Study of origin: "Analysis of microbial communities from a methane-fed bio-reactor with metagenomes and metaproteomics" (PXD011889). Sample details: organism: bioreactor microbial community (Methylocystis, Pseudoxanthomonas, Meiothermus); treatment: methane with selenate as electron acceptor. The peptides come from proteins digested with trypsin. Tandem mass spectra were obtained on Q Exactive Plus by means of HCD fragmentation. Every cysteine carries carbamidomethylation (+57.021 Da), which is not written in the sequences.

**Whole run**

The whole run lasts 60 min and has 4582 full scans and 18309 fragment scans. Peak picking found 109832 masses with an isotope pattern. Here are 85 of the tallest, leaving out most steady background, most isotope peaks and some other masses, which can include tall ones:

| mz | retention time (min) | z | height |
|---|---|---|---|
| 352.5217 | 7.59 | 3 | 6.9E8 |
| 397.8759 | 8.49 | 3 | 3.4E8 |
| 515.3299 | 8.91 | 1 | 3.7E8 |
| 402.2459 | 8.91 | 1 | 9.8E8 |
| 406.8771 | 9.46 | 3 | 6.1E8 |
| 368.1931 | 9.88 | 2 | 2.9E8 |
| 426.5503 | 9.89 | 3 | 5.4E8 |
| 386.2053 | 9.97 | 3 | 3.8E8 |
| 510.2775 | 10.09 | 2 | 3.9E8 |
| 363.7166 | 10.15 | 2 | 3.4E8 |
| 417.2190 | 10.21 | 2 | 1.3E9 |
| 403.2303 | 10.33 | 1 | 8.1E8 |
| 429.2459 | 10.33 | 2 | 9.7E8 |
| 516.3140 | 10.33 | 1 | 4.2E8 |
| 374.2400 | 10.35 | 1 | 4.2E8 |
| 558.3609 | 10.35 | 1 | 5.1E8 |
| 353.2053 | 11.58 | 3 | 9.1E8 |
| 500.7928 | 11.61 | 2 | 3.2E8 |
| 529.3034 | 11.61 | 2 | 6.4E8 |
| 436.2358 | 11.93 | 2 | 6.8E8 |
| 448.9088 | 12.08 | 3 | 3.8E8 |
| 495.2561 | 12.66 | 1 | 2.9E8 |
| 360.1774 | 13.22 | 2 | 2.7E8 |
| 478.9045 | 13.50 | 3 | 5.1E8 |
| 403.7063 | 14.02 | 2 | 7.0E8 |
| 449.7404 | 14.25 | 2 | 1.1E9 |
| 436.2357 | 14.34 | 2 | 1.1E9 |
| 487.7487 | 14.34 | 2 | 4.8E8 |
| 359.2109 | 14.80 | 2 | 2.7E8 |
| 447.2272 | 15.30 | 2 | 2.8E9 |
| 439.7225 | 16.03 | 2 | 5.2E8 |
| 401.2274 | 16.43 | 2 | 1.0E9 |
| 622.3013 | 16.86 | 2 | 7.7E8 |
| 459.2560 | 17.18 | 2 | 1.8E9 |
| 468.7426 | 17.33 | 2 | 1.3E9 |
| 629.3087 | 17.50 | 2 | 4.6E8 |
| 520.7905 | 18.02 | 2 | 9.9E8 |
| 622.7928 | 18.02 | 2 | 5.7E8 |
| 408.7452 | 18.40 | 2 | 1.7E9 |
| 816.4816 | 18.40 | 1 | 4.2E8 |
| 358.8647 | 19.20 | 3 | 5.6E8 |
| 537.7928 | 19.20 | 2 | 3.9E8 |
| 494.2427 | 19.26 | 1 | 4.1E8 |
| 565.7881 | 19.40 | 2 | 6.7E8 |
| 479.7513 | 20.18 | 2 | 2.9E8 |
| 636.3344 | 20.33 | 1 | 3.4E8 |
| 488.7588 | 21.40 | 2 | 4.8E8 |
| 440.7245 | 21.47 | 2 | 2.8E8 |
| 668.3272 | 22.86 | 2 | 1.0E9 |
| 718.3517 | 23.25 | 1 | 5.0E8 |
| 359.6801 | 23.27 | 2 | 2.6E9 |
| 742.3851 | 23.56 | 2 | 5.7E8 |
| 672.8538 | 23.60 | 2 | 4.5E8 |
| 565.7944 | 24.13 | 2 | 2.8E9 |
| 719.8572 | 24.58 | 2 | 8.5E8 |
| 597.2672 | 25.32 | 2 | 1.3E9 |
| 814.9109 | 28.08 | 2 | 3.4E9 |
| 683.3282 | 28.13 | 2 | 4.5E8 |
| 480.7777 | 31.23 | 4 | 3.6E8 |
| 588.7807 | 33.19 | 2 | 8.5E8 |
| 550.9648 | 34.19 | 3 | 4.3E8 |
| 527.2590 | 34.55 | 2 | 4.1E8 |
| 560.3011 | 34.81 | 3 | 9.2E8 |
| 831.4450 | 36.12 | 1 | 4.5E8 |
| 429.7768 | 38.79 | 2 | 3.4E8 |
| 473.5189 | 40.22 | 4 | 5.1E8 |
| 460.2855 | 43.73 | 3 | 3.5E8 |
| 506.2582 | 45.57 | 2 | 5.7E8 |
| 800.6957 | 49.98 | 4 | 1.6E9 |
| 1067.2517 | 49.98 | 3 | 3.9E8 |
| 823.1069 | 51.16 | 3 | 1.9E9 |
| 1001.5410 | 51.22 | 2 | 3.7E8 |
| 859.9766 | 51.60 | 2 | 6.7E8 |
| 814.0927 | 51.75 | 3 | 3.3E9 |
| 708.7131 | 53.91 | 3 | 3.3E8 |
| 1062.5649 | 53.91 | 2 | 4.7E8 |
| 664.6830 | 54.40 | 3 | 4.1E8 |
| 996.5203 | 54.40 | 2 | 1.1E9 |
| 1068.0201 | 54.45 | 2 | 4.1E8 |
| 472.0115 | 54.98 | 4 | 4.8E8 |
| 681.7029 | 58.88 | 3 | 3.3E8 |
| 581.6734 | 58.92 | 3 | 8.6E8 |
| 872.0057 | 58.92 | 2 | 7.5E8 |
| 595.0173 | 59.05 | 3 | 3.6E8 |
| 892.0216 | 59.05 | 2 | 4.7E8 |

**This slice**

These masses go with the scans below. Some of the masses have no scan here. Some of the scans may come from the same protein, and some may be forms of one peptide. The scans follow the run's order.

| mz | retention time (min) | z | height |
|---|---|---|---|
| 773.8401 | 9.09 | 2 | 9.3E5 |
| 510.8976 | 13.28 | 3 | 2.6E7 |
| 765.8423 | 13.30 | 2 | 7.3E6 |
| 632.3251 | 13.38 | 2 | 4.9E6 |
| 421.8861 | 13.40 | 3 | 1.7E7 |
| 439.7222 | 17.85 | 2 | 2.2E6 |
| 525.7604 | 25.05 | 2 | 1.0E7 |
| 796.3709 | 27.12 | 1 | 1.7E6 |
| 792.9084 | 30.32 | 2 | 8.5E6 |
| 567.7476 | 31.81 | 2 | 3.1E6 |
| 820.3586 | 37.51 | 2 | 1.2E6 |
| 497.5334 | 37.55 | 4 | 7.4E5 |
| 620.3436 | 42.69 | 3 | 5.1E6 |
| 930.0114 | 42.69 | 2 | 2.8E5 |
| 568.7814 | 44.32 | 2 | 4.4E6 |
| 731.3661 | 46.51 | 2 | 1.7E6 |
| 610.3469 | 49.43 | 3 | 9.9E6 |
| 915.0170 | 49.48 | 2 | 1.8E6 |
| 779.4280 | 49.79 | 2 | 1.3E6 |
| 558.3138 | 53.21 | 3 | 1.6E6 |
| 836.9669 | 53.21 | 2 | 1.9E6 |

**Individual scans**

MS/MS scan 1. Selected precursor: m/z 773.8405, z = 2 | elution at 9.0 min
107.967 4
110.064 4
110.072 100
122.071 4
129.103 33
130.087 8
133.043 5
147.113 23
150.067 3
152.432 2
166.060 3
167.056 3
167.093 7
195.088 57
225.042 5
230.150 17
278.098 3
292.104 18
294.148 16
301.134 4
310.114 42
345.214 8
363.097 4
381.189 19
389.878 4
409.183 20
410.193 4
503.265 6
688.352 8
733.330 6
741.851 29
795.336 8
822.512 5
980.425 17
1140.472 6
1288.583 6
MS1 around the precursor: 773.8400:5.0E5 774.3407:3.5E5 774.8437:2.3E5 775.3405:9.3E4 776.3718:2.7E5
Labelled peaks:
y1 147.113
y2 294.148
b2 195.088
b3 310.114
b4 409.183
b8 795.336
b10 980.425
y1-H2O 129.103
y1-NH3 130.087
y2-CH4SO 230.150
y4-CH4SO 503.265
b3-H2O 292.104
a2 167.093
a4 381.189
imm. H 110.072
imm. C(cam) 133.043
Possible identities: {"HGDVGSNQGQCLM[Oxidation]K": "99%"}
Source protein: Uncharacterized protein (LMG27198_32050, A0A9W6GW64, Methylocystis echinoides)

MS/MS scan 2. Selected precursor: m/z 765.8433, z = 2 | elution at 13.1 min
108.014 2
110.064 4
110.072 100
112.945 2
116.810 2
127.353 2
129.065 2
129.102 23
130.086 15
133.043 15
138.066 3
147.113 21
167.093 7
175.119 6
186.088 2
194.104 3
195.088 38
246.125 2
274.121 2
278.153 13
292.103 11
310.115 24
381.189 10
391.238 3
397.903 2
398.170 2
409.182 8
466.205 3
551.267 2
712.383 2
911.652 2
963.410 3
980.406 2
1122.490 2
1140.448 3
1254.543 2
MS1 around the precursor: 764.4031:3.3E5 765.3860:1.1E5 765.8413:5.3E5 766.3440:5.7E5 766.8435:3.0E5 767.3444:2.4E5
Relative to scan 1, the neutral mass is about 15.99 Da lighter. The peaks in common include scan 1's b2, b3, b4 and y1. Moved by the same mass: that scan's y2 to 278.153.
Labelled peaks:
y1 147.113
y2 278.153
y3 391.238
y4 551.267
b2 195.088
b3 310.115
b4 409.182
b5 466.205
b8(2+) 398.170
b11 1140.448
y1-H2O 129.102
y1-NH3 130.086
b3-H2O 292.103
a2 167.093
a4 381.189
internal QG 186.088
internal CL-CO 246.125
internal CL 274.121
imm. H 110.072
imm. C(cam) 133.043
Possible identities: {"HGDVGSNQGQCLMK": "99%"}
Source protein: Uncharacterized protein (LMG27198_32050, A0A9W6GW64, Methylocystis echinoides)

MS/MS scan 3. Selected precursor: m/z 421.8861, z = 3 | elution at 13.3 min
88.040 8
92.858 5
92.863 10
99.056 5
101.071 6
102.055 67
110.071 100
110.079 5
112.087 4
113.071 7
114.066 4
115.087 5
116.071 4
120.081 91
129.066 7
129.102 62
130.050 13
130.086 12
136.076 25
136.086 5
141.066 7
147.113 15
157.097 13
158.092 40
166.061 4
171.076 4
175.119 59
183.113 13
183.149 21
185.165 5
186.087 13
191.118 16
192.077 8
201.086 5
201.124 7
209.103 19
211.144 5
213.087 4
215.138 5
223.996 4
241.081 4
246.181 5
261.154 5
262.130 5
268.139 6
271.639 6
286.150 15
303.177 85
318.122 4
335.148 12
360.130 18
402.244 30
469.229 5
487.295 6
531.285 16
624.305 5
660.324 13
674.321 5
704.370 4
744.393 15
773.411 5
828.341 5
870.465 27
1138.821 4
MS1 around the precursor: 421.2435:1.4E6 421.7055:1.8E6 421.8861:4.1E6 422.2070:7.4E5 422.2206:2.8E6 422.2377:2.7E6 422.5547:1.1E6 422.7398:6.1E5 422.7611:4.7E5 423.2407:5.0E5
Labelled peaks:
y1 175.119
y3 303.177
y4 402.244
y5 531.285
y6 660.324
y7 773.411
y8 870.465
b2 186.087
y3-NH3 286.150
a2 158.092
internal PIEE 469.229
imm. E 102.055
imm. H 110.071
imm. R-NH3 112.087
Possible identities: {"NAAHPIEEVGAR": "99%"}
Source protein: Ketol-acid reductoisomerase (NADP(+)) (ilvC, A0A9W6GR54, Methylocystis echinoides)

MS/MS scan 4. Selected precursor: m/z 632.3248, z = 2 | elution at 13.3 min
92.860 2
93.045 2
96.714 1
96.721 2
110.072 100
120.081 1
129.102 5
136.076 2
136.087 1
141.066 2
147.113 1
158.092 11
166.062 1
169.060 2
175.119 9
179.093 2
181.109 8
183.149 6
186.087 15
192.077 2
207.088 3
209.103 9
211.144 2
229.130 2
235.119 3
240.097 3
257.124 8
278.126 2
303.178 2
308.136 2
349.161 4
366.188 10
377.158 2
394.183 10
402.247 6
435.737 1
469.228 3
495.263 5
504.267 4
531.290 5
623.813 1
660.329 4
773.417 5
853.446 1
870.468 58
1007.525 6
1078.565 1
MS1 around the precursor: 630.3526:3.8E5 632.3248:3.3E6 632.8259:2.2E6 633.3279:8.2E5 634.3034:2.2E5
Same neutral mass as scan 3, in a different charge state and at about the same time. Shared peaks include scan 3's b2, y1, y3, y4, y5, y6, y7 and y8.
Labelled peaks:
y1 175.119
y3 303.178
y4 402.247
y5 531.290
y6 660.329
y7 773.417
y8 870.468
y8(2+) 435.737
y9 1007.525
y9(2+) 504.267
y10 1078.565
b2 186.087
b3 257.124
b4 394.183
y8-NH3 853.446
y9-H2O(2+) 495.263
b2-NH3 169.060
b3-NH3 240.097
b4-NH3 377.158
a2 158.092
a3 229.130
a4 366.188
precursor-NH3(2+) 623.813
internal AH-CO 181.109
internal PI-CO 183.149
internal AH 209.103
internal PI 211.144
internal HP 235.119
internal PIEE 469.228
imm. H 110.072
Possible identities: {"NAAHPIEEVGAR": "99%"}
Source protein: Ketol-acid reductoisomerase (NADP(+)) (ilvC, A0A9W6GR54, Methylocystis echinoides)

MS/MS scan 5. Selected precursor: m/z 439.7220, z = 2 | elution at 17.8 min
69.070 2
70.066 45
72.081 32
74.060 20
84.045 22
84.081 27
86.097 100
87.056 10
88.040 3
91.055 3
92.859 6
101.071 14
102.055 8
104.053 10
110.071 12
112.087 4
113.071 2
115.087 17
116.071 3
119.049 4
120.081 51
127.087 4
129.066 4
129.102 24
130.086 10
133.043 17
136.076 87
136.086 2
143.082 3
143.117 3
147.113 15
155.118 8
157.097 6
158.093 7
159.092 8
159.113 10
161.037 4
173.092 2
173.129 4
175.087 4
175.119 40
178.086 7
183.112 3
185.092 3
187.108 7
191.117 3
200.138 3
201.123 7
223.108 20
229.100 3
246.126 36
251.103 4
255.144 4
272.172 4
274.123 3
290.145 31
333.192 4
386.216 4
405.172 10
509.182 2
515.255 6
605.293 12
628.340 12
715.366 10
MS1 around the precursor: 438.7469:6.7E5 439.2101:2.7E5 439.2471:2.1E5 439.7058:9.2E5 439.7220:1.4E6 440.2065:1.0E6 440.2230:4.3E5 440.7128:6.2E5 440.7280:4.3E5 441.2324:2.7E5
Labelled peaks:
y1 175.119
y2 272.172
y3 386.216
y4 515.255
y5 628.340
y6 715.366
b2 251.103
y1-NH3 158.093
y2-NH3 255.144
a2 223.108
internal SL-CO 173.129
internal SL-H2O 183.112
internal SL 201.123
imm. P 70.066
imm. E-H2O 84.045
imm. L/I 86.097
imm. N 87.056
imm. E 102.055
imm. R-NH3 112.087
imm. Y 136.076
Possible identities: {"YSLENPR": "98%"}
Source protein: NAD-dependent epimerase (lspL, A0A9W6LQ52, Methylocystis echinoides)

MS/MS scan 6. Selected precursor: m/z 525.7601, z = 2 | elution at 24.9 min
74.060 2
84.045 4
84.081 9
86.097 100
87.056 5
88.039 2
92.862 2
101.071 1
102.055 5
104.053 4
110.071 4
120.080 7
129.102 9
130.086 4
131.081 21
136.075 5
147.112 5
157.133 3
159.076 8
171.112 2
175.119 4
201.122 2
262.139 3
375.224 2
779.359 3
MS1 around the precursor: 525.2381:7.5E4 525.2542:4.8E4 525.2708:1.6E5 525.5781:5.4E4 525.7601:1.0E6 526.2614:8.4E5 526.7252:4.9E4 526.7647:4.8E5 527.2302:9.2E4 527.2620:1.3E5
Labelled peaks:
y1 147.112
y2 262.139
y3 375.224
y7 779.359
b2 159.076
y1-H2O 129.102
y1-NH3 130.086
a2 131.081
internal IG 171.112
imm. E-H2O 84.045
imm. K-NH3 84.081
imm. L/I 86.097
imm. D 88.039
imm. E 102.055
imm. M 104.053
Possible identities: {"SAIGSMELDK": "99%"}
Source protein: Paraslipin (F7D13_10315, A0ABX6EHY8, Methylocystis rosea)

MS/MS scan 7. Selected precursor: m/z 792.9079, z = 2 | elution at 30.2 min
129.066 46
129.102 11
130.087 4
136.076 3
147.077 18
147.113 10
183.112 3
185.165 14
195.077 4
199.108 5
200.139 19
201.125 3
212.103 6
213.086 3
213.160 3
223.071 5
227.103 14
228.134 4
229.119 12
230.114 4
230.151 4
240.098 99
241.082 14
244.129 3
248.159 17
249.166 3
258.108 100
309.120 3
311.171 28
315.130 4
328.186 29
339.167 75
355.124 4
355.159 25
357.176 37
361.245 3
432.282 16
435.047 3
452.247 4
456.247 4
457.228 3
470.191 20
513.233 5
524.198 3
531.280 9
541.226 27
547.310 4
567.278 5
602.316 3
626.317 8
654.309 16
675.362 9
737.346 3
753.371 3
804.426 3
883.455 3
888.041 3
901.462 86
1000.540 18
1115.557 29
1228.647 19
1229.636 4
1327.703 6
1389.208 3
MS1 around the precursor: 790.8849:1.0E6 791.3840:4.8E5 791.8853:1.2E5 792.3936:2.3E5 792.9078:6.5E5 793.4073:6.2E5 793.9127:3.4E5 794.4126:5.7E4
Labelled peaks:
y1 147.113
y2 248.159
y3 361.245
y4 432.282
y5 547.310
y6 675.362
y8 901.462
y9 1000.540
y10 1115.557
y11 1228.647
y12 1327.703
b2 258.108
b3 357.176
y1-H2O 129.102
y1-NH3 130.087
y2-H2O 230.151
y8-H2O 883.455
b2-H2O 240.098
b2-NH3 241.082
b3-H2O 339.167
b4-H2O 452.247
b5-H2O 567.278
a2 230.114
internal VI-CO 185.165
internal PE-CO 199.108
internal QV-CO 200.139
internal ID-CO 201.125
internal VI 213.160
internal PE 227.103
internal QV 228.134
internal ID 229.119
internal QDA 315.130
internal VID 328.186
internal PEQ 355.159
internal QVID 456.247
internal PEQD 470.191
internal PEQDA 541.226
internal PEQDAI 654.309
Possible identities: {"EQVIDVPEQDAITK": "99%"}
Source protein: Paraslipin (F7D13_10315, A0ABX6EHY8, Methylocystis rosea)

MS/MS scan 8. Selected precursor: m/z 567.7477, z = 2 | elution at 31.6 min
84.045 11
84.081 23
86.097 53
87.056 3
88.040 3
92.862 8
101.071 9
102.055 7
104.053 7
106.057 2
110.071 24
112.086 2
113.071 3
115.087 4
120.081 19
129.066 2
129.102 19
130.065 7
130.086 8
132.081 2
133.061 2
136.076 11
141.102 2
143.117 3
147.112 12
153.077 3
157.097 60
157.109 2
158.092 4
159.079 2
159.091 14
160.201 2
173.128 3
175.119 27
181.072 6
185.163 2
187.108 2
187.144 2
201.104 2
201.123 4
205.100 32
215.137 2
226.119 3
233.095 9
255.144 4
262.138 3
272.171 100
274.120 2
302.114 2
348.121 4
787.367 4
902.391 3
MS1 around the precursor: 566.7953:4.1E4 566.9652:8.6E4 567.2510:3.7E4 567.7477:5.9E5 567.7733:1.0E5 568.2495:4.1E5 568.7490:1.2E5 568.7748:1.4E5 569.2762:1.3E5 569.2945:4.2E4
Labelled peaks:
y1 175.119
y2 272.171
y6 787.367
y7 902.391
b2 233.095
b3 348.121
y1-H2O 157.109
y1-NH3 158.092
y2-NH3 255.144
a2 205.100
imm. D 88.040
imm. M 104.053
imm. R-NH3 112.086
imm. W 159.091
Possible identities: {"TMDWDVDPR": "95%"}
Source protein: Linear amide C-N hydrolase (F7D13_02870, A0ABX6EG14, Methylocystis rosea)

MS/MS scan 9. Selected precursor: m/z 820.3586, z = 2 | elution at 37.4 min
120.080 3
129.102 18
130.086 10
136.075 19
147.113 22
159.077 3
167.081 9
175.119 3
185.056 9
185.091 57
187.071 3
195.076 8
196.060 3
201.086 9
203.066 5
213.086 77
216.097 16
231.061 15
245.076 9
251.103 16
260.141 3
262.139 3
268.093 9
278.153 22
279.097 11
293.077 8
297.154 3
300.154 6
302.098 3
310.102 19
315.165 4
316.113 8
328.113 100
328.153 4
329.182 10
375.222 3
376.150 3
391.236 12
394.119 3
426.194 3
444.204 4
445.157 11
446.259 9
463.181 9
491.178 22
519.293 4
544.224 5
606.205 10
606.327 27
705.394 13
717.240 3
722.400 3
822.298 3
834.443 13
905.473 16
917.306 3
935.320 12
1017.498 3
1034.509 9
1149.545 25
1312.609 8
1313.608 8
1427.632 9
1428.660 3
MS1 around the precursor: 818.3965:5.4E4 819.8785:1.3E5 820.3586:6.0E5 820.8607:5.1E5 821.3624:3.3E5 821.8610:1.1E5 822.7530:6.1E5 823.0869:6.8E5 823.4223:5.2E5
Labelled peaks:
y1 147.113
y2 278.153
y3 391.236
y4 519.293
y5 606.327
y6 705.394
y7 834.443
y8 905.473
y9 1034.509
y10 1149.545
y11 1312.609
y12 1427.632
b2 213.086
b3 328.113
b4 491.178
b5 606.205
b8 935.320
y1-H2O 129.102
y1-NH3 130.086
y2-H2O 260.141
y9-NH3 1017.498
b2-H2O 195.076
b3-H2O 310.102
b6-H2O 717.240
b8-H2O 917.306
a2 185.091
a4 463.181
internal EA 201.086
internal SQ 216.097
internal DE 245.076
internal DY-CO 251.103
internal DY 279.097
internal VSQ-H2O 297.154
internal AEV 300.154
internal VSQ 315.165
internal DEA 316.113
internal SQI 329.182
internal PDY 376.150
internal EVSQ 444.204
internal DEAE 445.157
imm. Y 136.075
y11 isotope 1313.608
Possible identities: {"DPDYDEAEVSQIMK": "99%"}
Source protein: Arginine biosynthesis bifunctional protein ArgJ (argJ, A0ABX6EEW3, Methylocystis rosea)

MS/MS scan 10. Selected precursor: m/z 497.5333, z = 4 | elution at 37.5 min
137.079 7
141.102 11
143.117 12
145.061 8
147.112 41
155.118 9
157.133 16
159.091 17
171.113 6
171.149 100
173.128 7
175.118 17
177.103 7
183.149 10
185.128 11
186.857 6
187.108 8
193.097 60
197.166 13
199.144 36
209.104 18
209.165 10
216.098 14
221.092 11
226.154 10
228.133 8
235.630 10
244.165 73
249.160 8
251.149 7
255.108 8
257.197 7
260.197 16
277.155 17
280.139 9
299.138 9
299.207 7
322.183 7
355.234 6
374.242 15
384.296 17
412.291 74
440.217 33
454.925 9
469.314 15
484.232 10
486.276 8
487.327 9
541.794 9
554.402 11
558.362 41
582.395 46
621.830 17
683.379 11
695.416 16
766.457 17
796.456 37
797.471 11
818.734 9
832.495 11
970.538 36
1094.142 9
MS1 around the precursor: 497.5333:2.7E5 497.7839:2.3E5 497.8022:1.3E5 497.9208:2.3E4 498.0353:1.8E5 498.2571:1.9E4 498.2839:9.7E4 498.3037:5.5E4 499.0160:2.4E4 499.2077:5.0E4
Labelled peaks:
y1 147.112
y2 260.197
y3 374.242
y4 487.327
y4(2+) 244.165
y5 558.362
y6 695.416
y7 766.457
y9 970.538
y12(2+) 621.830
b3 299.207
b4 412.291
b6 582.395
y4-H2O 469.314
b3-H2O(2+) 141.102
a4 384.296
a6 554.402
internal AHA 280.139
internal AIIG 355.234
Possible identities: {"KVAIIGYGSQGFAHALNLK": "99%"}
Source protein: Ketol-acid reductoisomerase (NADP(+)) (ilvC, A0A9W6GR54, Methylocystis echinoides)

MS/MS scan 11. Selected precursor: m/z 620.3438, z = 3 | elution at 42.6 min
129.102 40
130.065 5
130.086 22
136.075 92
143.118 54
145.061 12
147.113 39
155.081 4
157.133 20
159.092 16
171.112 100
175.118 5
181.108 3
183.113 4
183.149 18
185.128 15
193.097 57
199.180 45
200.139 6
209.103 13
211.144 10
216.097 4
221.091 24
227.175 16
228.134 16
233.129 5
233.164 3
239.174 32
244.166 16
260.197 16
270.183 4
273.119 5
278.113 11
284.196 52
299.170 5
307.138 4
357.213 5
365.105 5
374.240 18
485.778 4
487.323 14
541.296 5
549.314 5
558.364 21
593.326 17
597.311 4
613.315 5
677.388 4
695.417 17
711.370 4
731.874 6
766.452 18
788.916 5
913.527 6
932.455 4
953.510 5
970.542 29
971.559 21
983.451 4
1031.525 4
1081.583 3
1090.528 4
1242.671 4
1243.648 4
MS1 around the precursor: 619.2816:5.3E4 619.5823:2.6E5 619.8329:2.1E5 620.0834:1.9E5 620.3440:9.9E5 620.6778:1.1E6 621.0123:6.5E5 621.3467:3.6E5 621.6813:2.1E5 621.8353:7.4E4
Compared with scan 10, this peptide measures about 128.09 Da lighter. Shared peaks include that scan's y2, y3, y4, y4(2+), y5, y6, y7 and y9. Shifted by that mass: that scan's b3 to 171.112 (b2 here), b4 to 284.196 (b3 here).
Labelled peaks:
y1 147.113
y2 260.197
y3 374.240
y4 487.323
y4(2+) 244.166
y5 558.364
y6 695.417
y7 766.452
y8 913.527
y9 970.542
y9(2+) 485.778
y11(2+) 593.326
y12 1242.671
y14(2+) 731.874
b2 171.112
b3 284.196
y1-H2O 129.102
y1-NH3 130.086
y3-NH3 357.213
y9-NH3 953.510
y10-NH3 1081.583
y10-NH3(2+) 541.296
y12-NH3(2+) 613.315
a2 143.118
internal GS 145.061
internal AI-CO 157.133
internal AH-CO 181.108
internal AI 185.128
internal GY-CO 193.097
internal II-CO 199.180
internal LN-CO 200.139
internal AH 209.103
internal SQ 216.097
internal GY 221.091
internal II 227.175
internal LN 228.134
internal GSQ 273.119
internal GYG 278.113
internal ALN 299.170
imm. Y 136.075
Possible identities: {"VAIIGYGSQGFAHALNLK": "99%"}
Source protein: Ketol-acid reductoisomerase (NADP(+)) (ilvC, A0A9W6GR54, Methylocystis echinoides)

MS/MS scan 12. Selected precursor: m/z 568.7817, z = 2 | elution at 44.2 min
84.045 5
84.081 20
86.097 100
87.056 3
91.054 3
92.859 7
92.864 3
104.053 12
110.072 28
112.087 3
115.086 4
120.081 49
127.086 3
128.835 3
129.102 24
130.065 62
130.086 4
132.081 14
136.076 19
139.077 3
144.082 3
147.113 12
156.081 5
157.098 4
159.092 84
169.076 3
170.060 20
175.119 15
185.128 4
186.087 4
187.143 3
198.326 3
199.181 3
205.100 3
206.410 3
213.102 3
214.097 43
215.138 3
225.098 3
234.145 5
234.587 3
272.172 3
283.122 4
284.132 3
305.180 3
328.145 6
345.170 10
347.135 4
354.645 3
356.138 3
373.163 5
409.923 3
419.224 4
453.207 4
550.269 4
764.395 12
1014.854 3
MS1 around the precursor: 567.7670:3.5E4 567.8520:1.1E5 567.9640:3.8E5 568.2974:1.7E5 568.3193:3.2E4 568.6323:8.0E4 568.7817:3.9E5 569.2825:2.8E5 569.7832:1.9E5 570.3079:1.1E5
Labelled peaks:
y1 147.113
y2 234.145
y3 305.180
y4 419.224
y5 550.269
y7 764.395
b2 373.163
y1-H2O 129.102
y1-NH3 130.086
a2 345.170
internal TMN 347.135
imm. K-NH3 84.081
imm. L/I 86.097
imm. N 87.056
imm. M 104.053
imm. W 159.092
Possible identities: {"WWLTMNASK": "99%"}
Source protein: PRC-barrel domain-containing protein (LMG27198_19970, A0A9W6LRV2, Methylocystis echinoides)

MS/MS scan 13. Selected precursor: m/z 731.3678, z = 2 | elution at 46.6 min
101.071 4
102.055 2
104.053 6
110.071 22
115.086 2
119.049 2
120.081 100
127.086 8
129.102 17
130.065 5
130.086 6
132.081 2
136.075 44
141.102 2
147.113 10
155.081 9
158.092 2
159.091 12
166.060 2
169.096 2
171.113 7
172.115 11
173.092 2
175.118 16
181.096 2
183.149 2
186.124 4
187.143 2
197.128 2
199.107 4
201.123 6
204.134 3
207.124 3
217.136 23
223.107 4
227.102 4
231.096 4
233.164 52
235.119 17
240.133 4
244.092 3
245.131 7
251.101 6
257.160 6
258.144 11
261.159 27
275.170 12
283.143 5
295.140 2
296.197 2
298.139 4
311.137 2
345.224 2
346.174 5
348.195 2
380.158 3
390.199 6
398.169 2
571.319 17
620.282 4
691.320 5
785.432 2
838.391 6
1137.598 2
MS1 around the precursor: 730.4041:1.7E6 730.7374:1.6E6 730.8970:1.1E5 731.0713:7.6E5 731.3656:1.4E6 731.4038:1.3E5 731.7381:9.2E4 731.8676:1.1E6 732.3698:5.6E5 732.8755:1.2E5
Labelled peaks:
y1 147.113
y2 275.170
y3 390.199
y5 620.282
y6 691.320
y7 838.391
b2 261.159
y1-H2O 129.102
y1-NH3 130.086
y2-H2O 257.160
y2-NH3 258.144
a2 233.164
internal AT-H2O 155.081
internal AT 173.092
internal SL 201.123
internal YS-CO 223.107
internal TE 231.096
internal DQ 244.092
internal YS 251.101
internal FY-CO 283.143
internal FY 311.137
internal FYS-H2O 380.158
internal FYS 398.169
imm. Q 101.071
imm. E 102.055
imm. F 120.081
imm. Y 136.075
Possible identities: {"LFYSLFATEDQK": "90%"}
Source protein: enoyl-CoA hydratase (LMG27198_28830, A0A9W6LSX1, Methylocystis echinoides)

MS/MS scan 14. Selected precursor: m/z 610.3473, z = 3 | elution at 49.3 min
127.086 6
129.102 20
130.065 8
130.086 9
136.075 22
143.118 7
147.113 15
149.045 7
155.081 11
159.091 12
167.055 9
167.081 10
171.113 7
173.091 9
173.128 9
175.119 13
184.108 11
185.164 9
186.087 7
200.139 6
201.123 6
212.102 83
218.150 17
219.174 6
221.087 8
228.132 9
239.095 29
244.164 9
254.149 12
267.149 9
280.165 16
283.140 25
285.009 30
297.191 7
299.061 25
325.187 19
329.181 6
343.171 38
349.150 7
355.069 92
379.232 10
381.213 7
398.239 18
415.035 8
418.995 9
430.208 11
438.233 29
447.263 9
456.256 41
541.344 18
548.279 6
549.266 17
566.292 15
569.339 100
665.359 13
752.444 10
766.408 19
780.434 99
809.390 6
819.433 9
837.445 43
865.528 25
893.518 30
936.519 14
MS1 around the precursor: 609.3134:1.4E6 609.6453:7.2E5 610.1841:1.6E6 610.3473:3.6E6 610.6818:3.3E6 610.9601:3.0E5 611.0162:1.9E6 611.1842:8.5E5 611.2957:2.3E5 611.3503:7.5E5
Labelled peaks:
y1 147.113
y2 218.150
y3 381.213
y4 438.233
y5 566.292
y6 665.359
y7 766.408
y8 837.445
y9 936.519
b3 343.171
b4 456.256
b5 569.339
b7 780.434
b8 893.518
b8(2+) 447.263
y1-H2O 129.102
y1-NH3 130.086
y2-H2O 200.139
y2-NH3 201.123
y5-NH3 549.266
y8-H2O 819.433
b6-NH3(2+) 325.187
a5 541.344
a7 752.444
a8 865.528
internal VA-CO 143.118
internal AT-H2O 155.081
internal VA 171.113
internal AT 173.091
internal PN-CO 184.108
internal QG 186.087
internal PN 212.102
internal NL 228.132
internal TVQ 329.181
internal QGY 349.150
internal NLVA 398.239
imm. Y 136.075
Possible identities: {"RADLIPNLVATVQGYAK": "99%"}
Source protein: LemA family protein (LMG27198_11350, A0A9W6GSA1, Methylocystis echinoides)

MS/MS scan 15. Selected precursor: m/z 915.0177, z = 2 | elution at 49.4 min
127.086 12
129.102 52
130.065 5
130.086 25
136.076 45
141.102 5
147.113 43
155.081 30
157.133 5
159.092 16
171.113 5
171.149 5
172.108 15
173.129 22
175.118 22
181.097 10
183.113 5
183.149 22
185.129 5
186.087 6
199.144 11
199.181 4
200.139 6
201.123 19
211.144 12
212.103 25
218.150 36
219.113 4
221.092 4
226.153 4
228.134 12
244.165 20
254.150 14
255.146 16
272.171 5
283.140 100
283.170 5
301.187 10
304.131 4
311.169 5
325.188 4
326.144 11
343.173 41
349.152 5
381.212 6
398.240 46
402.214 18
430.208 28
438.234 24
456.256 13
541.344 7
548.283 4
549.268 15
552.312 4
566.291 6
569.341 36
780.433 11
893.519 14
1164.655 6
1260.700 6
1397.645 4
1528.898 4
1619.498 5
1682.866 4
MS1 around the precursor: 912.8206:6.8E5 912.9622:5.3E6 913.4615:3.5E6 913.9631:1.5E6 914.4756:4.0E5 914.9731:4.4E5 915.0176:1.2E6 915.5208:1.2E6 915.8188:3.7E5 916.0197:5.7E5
The same neutral mass as scan 14, in a different charge state and at about the same time. Shared peaks include that scan's b5, b7, b8, y1, y2, y3, y4 and y5.
Labelled peaks:
y1 147.113
y2 218.150
y3 381.212
y4 438.234
y5 566.291
y12 1260.700
b3 343.173
b4 456.256
b5 569.341
b7 780.433
b8 893.519
y1-H2O 129.102
y1-NH3 130.086
y2-H2O 200.139
y2-NH3 201.123
y5-NH3 549.268
b3-NH3 326.144
b5-NH3 552.312
a5 541.344
internal IPN 325.188
internal QGY 349.152
internal NLVA 398.240
imm. Y 136.076
Possible identities: {"RADLIPNLVATVQGYAK": "99%"}
Source protein: LemA family protein (LMG27198_11350, A0A9W6GSA1, Methylocystis echinoides)

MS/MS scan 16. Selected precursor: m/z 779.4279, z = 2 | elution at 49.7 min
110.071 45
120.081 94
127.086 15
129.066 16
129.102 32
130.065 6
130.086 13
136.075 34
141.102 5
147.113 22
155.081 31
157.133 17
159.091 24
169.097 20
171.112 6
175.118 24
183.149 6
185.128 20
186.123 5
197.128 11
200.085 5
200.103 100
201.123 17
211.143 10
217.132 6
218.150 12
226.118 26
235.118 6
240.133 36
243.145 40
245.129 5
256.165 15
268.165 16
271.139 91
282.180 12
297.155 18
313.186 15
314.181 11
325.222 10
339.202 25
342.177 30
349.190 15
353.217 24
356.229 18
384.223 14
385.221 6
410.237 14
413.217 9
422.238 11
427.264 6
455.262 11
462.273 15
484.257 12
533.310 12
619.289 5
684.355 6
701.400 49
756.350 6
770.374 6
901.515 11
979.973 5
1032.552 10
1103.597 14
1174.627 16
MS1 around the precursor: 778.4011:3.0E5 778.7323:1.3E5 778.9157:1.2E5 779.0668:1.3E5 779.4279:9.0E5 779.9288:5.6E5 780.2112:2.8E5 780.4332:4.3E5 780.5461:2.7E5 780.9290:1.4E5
Labelled peaks:
y1 147.113
y2 218.150
y3 349.190
y4 462.273
y5 533.310
y7 701.400
y9 901.515
y10 1032.552
y11 1103.597
y12 1174.627
b2 129.066
b3 200.103
b4 271.139
b5 384.223
b6 455.262
y1-H2O 129.102
y1-NH3 130.086
y2-NH3 201.123
a4 243.145
a5 356.229
a6 427.264
internal PAA 240.133
internal AAI 256.165
internal LPA 282.180
internal GAAI 313.186
internal LPAA 353.217
internal PAALM 484.257
Possible identities: {"AGAAIAAMSLPAALMAK": "99%"}
Source protein: enoyl-CoA hydratase (LMG27198_28830, A0A9W6LSX1, Methylocystis echinoides)

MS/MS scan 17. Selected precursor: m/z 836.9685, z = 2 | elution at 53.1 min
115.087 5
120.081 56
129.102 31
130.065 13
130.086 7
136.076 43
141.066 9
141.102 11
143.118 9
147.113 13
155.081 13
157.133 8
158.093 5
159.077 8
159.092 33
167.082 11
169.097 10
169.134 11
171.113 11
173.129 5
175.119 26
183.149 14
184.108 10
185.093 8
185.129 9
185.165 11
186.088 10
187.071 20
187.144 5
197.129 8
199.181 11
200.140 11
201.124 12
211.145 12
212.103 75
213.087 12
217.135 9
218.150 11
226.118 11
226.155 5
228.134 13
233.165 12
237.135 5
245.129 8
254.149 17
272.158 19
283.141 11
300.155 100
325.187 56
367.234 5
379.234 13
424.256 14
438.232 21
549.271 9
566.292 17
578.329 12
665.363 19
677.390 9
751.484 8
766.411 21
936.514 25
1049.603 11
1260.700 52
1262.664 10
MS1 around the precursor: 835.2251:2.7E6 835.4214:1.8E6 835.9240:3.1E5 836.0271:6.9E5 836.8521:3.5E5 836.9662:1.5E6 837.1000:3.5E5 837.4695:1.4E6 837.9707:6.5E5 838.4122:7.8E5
Against scan 14, the neutral mass is about 156.10 Da lighter. Shared peaks include scan 14's y1, y2, y4, y5, y6, y7 and y9. Shifted by that mass: scan 14's b3 to 187.071 (b2 here), b4 to 300.155 (b3 here).
Labelled peaks:
y1 147.113
y2 218.150
y4 438.232
y5 566.292
y6 665.363
y7 766.411
y9 936.514
y10 1049.603
y12 1260.700
b2 187.071
b3 300.155
y1-H2O 129.102
y1-NH3 130.086
y2-H2O 200.140
y2-NH3 201.124
y5-NH3 549.271
a2 159.077
a3 272.158
internal IPN 325.187
internal PNLV 424.256
imm. Y 136.076
Possible identities: {"ADLIPNLVATVQGYAK": "99%"}
Source protein: LemA family protein (LMG27198_11350, A0A9W6GSA1, Methylocystis echinoides)

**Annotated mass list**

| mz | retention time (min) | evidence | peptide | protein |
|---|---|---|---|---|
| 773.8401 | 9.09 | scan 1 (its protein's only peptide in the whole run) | HGDVGSNQGQCLM[Oxidation]K | Uncharacterized protein (A0A9W6GW64) (rests on one peptide) |
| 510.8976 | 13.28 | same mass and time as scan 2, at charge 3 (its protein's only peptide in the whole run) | HGDVGSNQGQCLMK | Uncharacterized protein (A0A9W6GW64) (rests on one peptide) |
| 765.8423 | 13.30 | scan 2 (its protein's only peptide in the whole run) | HGDVGSNQGQCLMK | Uncharacterized protein (A0A9W6GW64) (rests on one peptide) |
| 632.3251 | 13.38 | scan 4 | NAAHPIEEVGAR | ilvC |
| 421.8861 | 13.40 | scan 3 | NAAHPIEEVGAR | ilvC |
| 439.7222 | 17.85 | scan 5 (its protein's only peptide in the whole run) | YSLENPR | lspL (rests on one peptide) |
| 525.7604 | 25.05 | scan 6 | SAIGSMELDK | Paraslipin (A0ABX6EHY8) |
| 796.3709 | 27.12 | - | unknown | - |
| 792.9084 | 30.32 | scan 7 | EQVIDVPEQDAITK | Paraslipin (A0ABX6EHY8) |
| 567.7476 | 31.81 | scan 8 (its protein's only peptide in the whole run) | TMDWDVDPR | Linear amide C-N hydrolase (A0ABX6EG14) (rests on one peptide) |
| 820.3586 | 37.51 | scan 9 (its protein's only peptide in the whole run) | DPDYDEAEVSQIMK | argJ (rests on one peptide) |
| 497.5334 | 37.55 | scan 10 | KVAIIGYGSQGFAHALNLK | ilvC |
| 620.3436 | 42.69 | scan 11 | VAIIGYGSQGFAHALNLK | ilvC |
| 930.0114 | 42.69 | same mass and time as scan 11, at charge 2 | VAIIGYGSQGFAHALNLK | ilvC |
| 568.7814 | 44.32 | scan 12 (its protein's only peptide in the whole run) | WWLTMNASK | PRC-barrel domain-containing protein (A0A9W6LRV2) (rests on one peptide) |
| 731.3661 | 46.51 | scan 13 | LFYSLFATEDQK | enoyl-CoA hydratase (A0A9W6LSX1) |
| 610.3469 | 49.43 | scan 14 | RADLIPNLVATVQGYAK | LemA family protein (A0A9W6GSA1) |
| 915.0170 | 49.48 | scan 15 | RADLIPNLVATVQGYAK | LemA family protein (A0A9W6GSA1) |
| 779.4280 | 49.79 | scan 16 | AGAAIAAMSLPAALMAK | enoyl-CoA hydratase (A0A9W6LSX1) |
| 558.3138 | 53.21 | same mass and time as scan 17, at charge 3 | ADLIPNLVATVQGYAK | LemA family protein (A0A9W6GSA1) |
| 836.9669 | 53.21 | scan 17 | ADLIPNLVATVQGYAK | LemA family protein (A0A9W6GSA1) |

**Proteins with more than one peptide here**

- Scans 3, 4, 10 and 11: 3 peptides of Ketol-acid reductoisomerase (NADP(+)) (ilvC, A0A9W6GR54, Methylocystis echinoides). These scans cover residues 18-36 and 309-320 of its 339 residues.
- Scans 6 and 7: 2 peptides of Paraslipin (F7D13_10315, A0ABX6EHY8, Methylocystis rosea). These scans cover residues 93-106 and 148-157 of its 329 residues.
- Scans 13 and 16: 2 peptides of enoyl-CoA hydratase (LMG27198_28830, A0A9W6LSX1, Methylocystis echinoides). These scans cover residues 192-208 and 229-240 of its 257 residues.
- Scans 14, 15 and 17: 2 peptides of LemA family protein (LMG27198_11350, A0A9W6GSA1, Methylocystis echinoides). These scans cover residues 49-65 of its 198 residues.